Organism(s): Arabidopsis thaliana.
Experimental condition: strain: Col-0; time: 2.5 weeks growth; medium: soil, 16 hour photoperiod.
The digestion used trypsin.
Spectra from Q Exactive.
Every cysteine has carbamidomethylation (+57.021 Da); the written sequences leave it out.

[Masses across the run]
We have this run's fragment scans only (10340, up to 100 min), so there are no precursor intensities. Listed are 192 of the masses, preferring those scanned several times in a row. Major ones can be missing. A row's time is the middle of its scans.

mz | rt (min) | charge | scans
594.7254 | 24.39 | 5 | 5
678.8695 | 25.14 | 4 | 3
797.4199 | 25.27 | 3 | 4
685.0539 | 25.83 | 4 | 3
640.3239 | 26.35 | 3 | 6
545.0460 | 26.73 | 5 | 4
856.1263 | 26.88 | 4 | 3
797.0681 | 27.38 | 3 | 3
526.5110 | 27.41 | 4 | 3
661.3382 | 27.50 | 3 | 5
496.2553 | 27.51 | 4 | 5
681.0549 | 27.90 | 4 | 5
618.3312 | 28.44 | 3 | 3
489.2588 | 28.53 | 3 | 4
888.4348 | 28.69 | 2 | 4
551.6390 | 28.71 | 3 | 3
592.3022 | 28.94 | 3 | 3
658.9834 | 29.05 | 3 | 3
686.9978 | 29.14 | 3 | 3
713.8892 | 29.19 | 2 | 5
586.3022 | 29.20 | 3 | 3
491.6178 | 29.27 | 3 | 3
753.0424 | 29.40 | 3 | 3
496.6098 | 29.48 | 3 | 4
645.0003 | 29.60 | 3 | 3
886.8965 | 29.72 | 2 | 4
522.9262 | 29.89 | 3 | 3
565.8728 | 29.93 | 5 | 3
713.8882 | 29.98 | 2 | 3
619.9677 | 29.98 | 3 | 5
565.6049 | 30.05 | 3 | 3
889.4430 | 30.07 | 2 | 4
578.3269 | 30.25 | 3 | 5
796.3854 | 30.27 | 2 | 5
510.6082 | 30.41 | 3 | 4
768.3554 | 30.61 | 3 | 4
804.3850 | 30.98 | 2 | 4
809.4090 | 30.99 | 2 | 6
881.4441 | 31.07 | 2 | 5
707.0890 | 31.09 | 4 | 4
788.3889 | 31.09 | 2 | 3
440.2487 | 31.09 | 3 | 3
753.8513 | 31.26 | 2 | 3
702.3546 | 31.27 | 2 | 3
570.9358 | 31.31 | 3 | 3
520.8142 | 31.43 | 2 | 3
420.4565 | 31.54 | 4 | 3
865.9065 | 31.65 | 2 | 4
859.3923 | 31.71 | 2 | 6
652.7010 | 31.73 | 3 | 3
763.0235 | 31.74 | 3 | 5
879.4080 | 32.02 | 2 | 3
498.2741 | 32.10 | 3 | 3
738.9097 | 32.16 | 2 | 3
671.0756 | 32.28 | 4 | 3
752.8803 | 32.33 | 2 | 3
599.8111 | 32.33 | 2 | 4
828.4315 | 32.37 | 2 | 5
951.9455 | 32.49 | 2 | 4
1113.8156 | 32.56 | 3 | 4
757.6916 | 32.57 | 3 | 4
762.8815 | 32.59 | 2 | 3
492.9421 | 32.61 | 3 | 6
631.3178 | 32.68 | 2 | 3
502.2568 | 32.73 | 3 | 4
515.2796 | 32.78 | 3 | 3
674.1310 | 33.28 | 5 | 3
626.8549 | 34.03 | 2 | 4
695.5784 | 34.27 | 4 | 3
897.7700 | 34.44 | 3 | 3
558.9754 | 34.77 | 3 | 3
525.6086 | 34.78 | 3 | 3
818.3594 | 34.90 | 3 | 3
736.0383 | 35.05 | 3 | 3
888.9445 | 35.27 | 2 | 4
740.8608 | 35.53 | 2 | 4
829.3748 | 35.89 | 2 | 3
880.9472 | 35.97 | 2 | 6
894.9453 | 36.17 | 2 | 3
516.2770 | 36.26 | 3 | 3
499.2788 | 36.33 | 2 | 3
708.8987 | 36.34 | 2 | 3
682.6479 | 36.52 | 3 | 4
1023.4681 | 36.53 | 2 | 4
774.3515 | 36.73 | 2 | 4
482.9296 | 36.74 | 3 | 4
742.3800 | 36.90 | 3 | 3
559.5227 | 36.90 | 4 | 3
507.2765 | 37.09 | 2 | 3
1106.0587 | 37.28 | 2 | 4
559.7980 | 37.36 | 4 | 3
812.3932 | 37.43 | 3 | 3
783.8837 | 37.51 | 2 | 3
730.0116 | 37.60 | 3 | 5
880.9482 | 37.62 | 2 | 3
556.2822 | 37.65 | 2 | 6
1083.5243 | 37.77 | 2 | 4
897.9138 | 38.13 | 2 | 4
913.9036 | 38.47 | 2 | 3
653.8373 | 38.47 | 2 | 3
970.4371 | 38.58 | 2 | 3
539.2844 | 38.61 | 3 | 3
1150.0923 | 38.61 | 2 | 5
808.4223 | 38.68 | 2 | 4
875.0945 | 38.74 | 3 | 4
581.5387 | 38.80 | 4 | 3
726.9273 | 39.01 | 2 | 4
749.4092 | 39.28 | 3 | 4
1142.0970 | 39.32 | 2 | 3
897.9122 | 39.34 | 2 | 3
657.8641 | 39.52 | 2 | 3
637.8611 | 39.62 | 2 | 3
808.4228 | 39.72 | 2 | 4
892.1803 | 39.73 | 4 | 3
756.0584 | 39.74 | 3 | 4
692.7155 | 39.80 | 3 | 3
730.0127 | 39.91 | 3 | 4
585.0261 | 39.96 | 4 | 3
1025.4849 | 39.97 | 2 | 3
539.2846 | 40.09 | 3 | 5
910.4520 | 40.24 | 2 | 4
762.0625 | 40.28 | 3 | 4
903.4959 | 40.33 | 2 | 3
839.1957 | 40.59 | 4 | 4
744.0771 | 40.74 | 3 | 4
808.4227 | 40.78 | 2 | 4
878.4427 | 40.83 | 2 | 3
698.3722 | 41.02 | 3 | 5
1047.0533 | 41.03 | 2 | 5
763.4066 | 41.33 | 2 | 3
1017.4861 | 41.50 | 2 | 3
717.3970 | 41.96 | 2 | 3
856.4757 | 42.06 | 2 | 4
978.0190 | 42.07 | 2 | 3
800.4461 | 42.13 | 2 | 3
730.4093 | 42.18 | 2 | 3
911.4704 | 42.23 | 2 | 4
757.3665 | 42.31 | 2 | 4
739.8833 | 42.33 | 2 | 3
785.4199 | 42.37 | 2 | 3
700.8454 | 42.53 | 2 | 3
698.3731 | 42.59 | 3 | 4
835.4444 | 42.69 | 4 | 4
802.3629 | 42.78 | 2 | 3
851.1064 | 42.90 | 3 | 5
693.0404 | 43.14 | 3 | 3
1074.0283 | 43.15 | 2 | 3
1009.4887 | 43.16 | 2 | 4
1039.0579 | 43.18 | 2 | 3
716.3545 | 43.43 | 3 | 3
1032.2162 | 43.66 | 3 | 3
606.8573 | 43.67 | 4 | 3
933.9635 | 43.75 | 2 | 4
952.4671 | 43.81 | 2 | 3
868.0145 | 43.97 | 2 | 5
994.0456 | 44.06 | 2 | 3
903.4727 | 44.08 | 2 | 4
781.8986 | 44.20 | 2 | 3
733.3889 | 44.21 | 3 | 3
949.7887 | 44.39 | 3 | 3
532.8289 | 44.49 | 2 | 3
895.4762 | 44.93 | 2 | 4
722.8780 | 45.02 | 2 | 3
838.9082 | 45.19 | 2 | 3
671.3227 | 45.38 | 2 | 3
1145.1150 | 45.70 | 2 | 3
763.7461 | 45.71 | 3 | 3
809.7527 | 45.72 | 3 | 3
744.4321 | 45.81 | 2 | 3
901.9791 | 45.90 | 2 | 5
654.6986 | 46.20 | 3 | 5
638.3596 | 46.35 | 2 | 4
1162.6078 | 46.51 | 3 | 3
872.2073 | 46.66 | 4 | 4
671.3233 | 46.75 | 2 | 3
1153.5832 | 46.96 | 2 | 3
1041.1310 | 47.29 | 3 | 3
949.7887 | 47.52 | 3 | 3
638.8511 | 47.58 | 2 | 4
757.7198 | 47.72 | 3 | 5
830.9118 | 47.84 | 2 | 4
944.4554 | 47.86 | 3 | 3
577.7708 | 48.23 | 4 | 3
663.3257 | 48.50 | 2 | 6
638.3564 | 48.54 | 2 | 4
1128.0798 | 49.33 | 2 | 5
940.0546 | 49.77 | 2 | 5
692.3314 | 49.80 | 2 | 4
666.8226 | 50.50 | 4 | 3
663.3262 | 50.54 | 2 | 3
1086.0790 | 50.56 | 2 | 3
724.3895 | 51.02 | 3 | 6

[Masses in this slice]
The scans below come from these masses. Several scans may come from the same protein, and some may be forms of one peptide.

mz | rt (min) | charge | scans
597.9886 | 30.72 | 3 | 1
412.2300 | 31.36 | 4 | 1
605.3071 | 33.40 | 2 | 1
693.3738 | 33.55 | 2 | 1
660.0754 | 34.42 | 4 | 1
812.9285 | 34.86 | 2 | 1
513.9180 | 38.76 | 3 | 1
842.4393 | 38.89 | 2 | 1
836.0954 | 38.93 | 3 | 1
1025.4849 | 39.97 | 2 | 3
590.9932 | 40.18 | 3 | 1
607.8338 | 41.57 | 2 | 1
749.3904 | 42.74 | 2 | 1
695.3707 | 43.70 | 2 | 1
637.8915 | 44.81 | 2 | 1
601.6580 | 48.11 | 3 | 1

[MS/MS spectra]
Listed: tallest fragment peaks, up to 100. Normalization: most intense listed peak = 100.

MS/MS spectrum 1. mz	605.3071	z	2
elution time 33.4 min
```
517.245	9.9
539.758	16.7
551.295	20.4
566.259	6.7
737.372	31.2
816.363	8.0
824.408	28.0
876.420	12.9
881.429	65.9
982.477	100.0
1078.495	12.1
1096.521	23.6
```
Assignment: LNTGSWNVYR - confident
Protein: Long chain acyl-CoA synthetase 6, peroxisomal (LACS6, Q8LPS1)
Interpreted peaks: 982.477 (y8), 881.429 (y7), 737.372 (y5), 824.408 (y6), 1096.521 (y9), 551.295 (y4), 539.758 (y9-H2O++)

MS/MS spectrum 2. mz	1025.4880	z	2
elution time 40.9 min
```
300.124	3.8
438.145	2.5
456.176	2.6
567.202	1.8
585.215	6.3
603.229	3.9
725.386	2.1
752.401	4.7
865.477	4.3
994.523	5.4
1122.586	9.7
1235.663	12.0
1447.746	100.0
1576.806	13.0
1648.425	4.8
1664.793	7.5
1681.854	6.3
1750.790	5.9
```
Assignment: SPDSSEPDIQELSFTELR - fairly confident
Protein: L-galactono-1,4-lactone dehydrogenase, mitochondrial (GLDH, Q9SU56)
Interpreted peaks: 1447.746 (y12), 1576.806 (y13), 1235.663 (y10), 1122.586 (y9), 585.215 (b6-H2O), 994.523 (y8), 752.401 (y6), 865.477 (y7), 603.229 (b6), 300.124 (b3), 456.176 (b5-H2O)

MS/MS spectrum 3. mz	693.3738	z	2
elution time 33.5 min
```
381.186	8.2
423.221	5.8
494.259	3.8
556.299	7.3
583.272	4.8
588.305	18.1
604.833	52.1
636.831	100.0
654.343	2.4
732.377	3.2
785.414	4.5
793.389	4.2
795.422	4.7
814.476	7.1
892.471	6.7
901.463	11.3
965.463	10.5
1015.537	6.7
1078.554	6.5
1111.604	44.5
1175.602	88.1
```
Assignment: LPPIDEQVISM[+15.9949]K - confident
Protein: L-galactono-1,4-lactone dehydrogenase, mitochondrial (GLDH, Q9SU56)
Interpreted peaks: 636.831 (y11++), 1175.602 (y10), 604.833 (y11-CH4SO++), 1111.604 (y10-CH4SO), 588.305 (y10++), 901.463 (y8-CH4SO), 965.463 (y8), 381.186 (y3), 892.471 (b8), 1078.554 (y9), 583.272 (int PIDEQ), 494.259 (y4)

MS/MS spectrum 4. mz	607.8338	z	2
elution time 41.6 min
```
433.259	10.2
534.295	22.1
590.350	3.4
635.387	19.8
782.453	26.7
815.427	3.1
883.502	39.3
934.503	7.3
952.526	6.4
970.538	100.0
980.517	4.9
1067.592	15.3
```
Assignment: FPSTFTFVIR - confident
Protein: Protein ACTIVITY OF BC1 COMPLEX KINASE 7, chloroplastic (ABC1K7, B9DGY1)
Interpreted peaks: 970.538 (y8), 883.502 (y7), 782.453 (y6), 534.295 (y9++), 635.387 (y5), 1067.592 (y9), 433.259 (y7-H2O++), 952.526 (y8-H2O)

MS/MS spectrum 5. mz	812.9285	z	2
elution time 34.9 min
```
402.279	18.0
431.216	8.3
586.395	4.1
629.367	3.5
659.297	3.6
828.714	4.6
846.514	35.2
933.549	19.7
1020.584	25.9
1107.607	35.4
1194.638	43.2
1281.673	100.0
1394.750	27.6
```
Assignment: TEISSSSSPYAIALAK - confident
Protein: Thiol-disulfide oxidoreductase LTO1 (LTO1, Q8L540)
Interpreted peaks: 1281.673 (y13), 1194.638 (y12), 1107.607 (y11), 846.514 (y8), 1394.750 (y14), 1020.584 (y10), 933.549 (y9), 431.216 (b4), 586.395 (y6), 629.367 (int PYAIAL)

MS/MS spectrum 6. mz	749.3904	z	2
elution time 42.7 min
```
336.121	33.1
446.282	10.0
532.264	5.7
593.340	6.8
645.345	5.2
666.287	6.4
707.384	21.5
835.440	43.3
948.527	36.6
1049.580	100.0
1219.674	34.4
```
Assignment: DYGLTLQNFASIR - confident
Protein: L-galactono-1,4-lactone dehydrogenase, mitochondrial (GLDH, Q9SU56)
Interpreted peaks: 1049.580 (y9), 835.440 (y7), 948.527 (y8), 1219.674 (y11), 336.121 (b3), 707.384 (y6), 593.340 (y5)

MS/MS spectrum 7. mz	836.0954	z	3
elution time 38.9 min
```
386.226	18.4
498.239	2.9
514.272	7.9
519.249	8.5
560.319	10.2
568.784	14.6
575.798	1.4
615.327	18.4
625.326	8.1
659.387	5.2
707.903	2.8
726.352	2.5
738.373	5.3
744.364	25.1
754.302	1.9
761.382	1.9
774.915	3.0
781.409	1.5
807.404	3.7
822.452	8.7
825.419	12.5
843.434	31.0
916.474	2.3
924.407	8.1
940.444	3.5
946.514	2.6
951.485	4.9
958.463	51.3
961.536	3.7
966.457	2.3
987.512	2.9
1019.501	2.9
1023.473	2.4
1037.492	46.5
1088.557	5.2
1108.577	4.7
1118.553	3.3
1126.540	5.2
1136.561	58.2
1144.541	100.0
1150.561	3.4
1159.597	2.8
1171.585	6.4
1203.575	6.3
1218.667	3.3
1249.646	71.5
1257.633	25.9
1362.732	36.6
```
Assignment: IVATHTDSPDVLIWDVETQPNR - confident
Protein: WD-40 repeat-containing protein MSI4 (MSI4, O22607)
Interpreted peaks: 1144.541 (y9), 1249.646 (b12), 1136.561 (b11), 958.463 (y8), 1037.492 (b10), 1362.732 (b13), 843.434 (y7), 1257.633 (y10), 744.364 (y6), 615.327 (y5), 568.784 (b11++), 825.419 (b8), 519.249 (b10++), 625.326 (b12++), 514.272 (y4), 738.373 (b7), 1126.540 (y9-H2O), 807.404 (b8-H2O), 940.444 (y8-H2O), 1118.553 (b11-H2O), 774.915 (b14++), 726.352 (y6-H2O)

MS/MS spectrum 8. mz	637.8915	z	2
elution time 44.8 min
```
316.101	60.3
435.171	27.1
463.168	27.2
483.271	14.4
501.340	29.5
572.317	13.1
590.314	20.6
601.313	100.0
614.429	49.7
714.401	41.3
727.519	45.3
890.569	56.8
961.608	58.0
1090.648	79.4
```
Assignment: AIEAYLIQILK - confident
Protein: Protein ACTIVITY OF BC1 COMPLEX KINASE 7, chloroplastic (ABC1K7, B9DGY1)
Interpreted peaks: 1090.648 (y9), 961.608 (y8), 890.569 (y7), 614.429 (y5), 727.519 (y6), 501.340 (y4)

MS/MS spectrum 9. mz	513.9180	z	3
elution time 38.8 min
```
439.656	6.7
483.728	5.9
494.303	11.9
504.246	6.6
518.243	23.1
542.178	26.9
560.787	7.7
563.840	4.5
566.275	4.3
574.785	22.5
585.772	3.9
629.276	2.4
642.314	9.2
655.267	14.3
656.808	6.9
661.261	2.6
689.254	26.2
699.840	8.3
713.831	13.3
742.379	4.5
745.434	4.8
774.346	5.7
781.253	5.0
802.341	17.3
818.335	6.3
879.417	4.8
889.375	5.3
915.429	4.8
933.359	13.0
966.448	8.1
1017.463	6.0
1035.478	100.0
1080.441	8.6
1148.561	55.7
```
Assignment: none found

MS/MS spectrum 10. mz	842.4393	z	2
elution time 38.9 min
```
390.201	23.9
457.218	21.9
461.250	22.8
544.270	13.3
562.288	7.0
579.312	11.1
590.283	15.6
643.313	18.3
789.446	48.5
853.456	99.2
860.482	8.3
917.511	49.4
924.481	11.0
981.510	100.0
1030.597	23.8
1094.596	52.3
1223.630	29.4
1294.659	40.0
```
Assignment: FIEAELGAPISVM[+15.9949]YK - confident
Protein: Protein ACTIVITY OF BC1 COMPLEX KINASE 7, chloroplastic (ABC1K7, B9DGY1)
Interpreted peaks: 981.510 (y9), 853.456 (y7), 1094.596 (y10), 917.511 (y9-CH4SO), 1294.659 (y12), 1223.630 (y11), 390.201 (b3), 1030.597 (y10-CH4SO), 457.218 (y3), 643.313 (y5), 590.283 (b5), 579.312 (y5-CH4SO), 924.481 (y8), 562.288 (a5)

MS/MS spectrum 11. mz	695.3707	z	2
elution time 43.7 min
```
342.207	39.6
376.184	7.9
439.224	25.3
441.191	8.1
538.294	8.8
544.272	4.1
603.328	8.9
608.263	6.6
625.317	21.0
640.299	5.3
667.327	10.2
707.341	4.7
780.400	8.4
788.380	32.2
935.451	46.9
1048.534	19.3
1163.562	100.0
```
Assignment: LLDLFYSVYEK - confident
Protein: Protein ACTIVITY OF BC1 COMPLEX KINASE 7, chloroplastic (ABC1K7, B9DGY1)
Interpreted peaks: 1163.562 (y9), 935.451 (y7), 342.207 (b3), 788.380 (y6), 439.224 (y3), 625.317 (y5), 1048.534 (y8), 538.294 (y4), 376.184 (int DLF)

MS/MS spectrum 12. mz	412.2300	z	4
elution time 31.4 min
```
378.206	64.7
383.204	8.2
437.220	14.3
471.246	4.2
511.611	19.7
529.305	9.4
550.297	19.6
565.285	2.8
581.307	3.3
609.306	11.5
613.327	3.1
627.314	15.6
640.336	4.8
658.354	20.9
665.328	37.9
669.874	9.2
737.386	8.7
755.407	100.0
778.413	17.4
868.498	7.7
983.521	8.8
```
Assignment: IGHIELDLPERPEK - confident
Protein: Dolichyl-diphosphooligosaccharide--protein glycosyltransferase subunit 2 (RPN2, Q93Z16)
Interpreted peaks: 755.407 (y6), 378.206 (y6++), 658.354 (y5), 511.611 (y13+++), 550.297 (b5), 778.413 (b7), 529.305 (y4), 669.874 (y11++), 983.521 (y8), 737.386 (y6-H2O), 383.204 (int PER), 868.498 (y7), 640.336 (y5-H2O), 471.246 (int IELD), 613.327 (y10++)

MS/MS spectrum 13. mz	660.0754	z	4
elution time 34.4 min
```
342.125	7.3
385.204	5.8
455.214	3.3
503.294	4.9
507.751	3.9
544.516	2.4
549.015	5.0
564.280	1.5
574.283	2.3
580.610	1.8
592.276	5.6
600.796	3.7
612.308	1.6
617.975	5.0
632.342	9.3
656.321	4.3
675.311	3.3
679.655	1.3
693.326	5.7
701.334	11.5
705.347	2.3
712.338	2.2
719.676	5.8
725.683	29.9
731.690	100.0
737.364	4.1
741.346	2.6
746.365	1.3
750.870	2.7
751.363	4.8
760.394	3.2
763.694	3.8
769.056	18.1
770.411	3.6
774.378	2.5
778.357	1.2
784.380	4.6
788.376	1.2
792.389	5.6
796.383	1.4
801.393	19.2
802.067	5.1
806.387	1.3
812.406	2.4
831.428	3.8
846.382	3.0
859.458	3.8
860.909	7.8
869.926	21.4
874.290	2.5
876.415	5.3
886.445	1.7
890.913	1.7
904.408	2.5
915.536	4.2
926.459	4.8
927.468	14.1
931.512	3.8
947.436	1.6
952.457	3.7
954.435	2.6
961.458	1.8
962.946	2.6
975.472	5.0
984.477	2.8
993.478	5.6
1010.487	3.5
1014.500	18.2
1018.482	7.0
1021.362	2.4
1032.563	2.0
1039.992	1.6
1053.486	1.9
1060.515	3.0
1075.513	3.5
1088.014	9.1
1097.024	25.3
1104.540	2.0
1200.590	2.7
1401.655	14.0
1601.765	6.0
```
Assignment: YAPLPEDLHTVSNWSGTHEVQTR - confident
Protein: L-galactono-1,4-lactone dehydrogenase, mitochondrial (GLDH, Q9SU56)
Interpreted peaks: 731.690 (y19+++), 1097.024 (y19++), 869.926 (y15++), 801.393 (y14++), 1014.500 (y9), 927.468 (y8), 1401.655 (y12), 701.334 (y12++), 632.342 (y5), 1088.014 (y19-H2O++), 860.909 (y15-H2O++), 1601.765 (y14), 385.204 (y6++), 693.326 (int PEDLHT), 792.389 (y14-H2O++), 592.276 (y10-NH3++), 617.975 (y16+++), 975.472 (y17-NH3++), 503.294 (y4), 926.459 (y16++), 656.321 (y17+++), 507.751 (y9++), 600.796 (y10++), 455.214 (int LPED), 1200.590 (y10), 750.870 (y13++), 812.406 (b14++), 712.338 (b19+++), 1039.992 (y18-NH3++)

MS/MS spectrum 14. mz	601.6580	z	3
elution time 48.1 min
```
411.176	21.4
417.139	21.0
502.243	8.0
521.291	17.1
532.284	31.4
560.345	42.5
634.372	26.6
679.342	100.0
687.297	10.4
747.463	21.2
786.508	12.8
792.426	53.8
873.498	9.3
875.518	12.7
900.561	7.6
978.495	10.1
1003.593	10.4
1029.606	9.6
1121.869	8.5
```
Assignment: DTLANDGLQQLISSLSK - fairly confident
Protein: Mitochondrial proton/calcium exchanger protein (LETM1, F4J9G6)
Interpreted peaks: 634.372 (y6), 747.463 (y7), 521.291 (y5), 875.518 (y8), 1003.593 (y9), 687.297 (b7)

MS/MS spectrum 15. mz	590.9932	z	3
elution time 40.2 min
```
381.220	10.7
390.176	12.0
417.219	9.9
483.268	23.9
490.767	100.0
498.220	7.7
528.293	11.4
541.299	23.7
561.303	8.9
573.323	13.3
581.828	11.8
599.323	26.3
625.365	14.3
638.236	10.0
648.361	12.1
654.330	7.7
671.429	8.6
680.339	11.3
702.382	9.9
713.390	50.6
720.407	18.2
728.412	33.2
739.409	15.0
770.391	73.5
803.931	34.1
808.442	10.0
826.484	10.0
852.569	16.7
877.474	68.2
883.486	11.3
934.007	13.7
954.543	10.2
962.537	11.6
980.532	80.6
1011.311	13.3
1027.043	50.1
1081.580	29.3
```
Assignment: LSFQLTTPLGNAFKPH - confident
Protein: Dolichyl-diphosphooligosaccharide--protein glycosyltransferase subunit 2 (RPN2, Q93Z16)
Interpreted peaks: 490.767 (y9++), 980.532 (y9), 770.391 (y7), 1081.580 (y10), 599.323 (y5), 541.299 (y10++), 648.361 (y12++), 390.176 (int GNAF), 528.293 (y4), 883.486 (y8), 381.220 (y3), 808.442 (b15++)

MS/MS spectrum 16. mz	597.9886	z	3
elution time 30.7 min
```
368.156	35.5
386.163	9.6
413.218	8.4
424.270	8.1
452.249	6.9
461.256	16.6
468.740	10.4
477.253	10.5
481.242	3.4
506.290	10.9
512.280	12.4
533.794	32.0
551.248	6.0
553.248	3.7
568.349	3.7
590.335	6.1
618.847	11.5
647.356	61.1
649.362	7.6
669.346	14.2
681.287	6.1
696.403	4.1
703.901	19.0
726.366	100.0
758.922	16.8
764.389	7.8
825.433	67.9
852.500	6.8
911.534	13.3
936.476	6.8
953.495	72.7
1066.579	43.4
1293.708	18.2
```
Assignment: EQQIGGIIQVGAHGTGAR - confident
Protein: L-galactono-1,4-lactone dehydrogenase, mitochondrial (GLDH, Q9SU56)
Interpreted peaks: 953.495 (y10), 825.433 (y9), 647.356 (y14++), 368.156 (b3-H2O), 533.794 (y11++), 703.901 (y15++), 1293.708 (y14), 758.922 (y16-H2O++), 669.346 (y7), 618.847 (y13++), 477.253 (y10++), 468.740 (y10-NH3++), 386.163 (b3), 413.218 (y9++), 936.476 (y10-NH3), 590.335 (y12++), 481.242 (b4-H2O)

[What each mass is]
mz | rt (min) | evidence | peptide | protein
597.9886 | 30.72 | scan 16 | EQQIGGIIQVGAHGTGAR | GLDH
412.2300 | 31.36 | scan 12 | IGHIELDLPERPEK | RPN2
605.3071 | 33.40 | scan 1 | LNTGSWNVYR | LACS6
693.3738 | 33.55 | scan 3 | LPPIDEQVISM[+15.9949]K | GLDH
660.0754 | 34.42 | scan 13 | YAPLPEDLHTVSNWSGTHEVQTR | GLDH
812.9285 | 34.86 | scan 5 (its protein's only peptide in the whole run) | TEISSSSSPYAIALAK | LTO1 (rests on one peptide)
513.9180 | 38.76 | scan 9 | not assigned | -
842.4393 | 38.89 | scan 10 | FIEAELGAPISVM[+15.9949]YK | ABC1K7
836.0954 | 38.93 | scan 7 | IVATHTDSPDVLIWDVETQPNR | MSI4
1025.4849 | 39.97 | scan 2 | SPDSSEPDIQELSFTELR | GLDH
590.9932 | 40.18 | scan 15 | LSFQLTTPLGNAFKPH | RPN2
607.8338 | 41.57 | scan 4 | FPSTFTFVIR | ABC1K7
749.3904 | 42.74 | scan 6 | DYGLTLQNFASIR | GLDH
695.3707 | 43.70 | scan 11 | LLDLFYSVYEK | ABC1K7
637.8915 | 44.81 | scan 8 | AIEAYLIQILK | ABC1K7
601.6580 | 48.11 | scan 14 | DTLANDGLQQLISSLSK | LETM1

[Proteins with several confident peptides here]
- Scans 2, 3, 6, 13 and 16: 5 peptides of L-galactono-1,4-lactone dehydrogenase, mitochondrial (GLDH, Q9SU56). These scans cover residues 102-124, 204-246 and 379-396 of its 610 residues.
- Scans 4, 8, 10 and 11: 4 peptides of Protein ACTIVITY OF BC1 COMPLEX KINASE 7, chloroplastic (ABC1K7, B9DGY1). These scans cover residues 244-258, 404-414, 454-464 and 528-537 of its 695 residues.
- Scans 12 and 15: 2 peptides of Dolichyl-diphosphooligosaccharide--protein glycosyltransferase subunit 2 (RPN2, Q93Z16). These scans cover residues 466-481 and 545-558 of its 691 residues.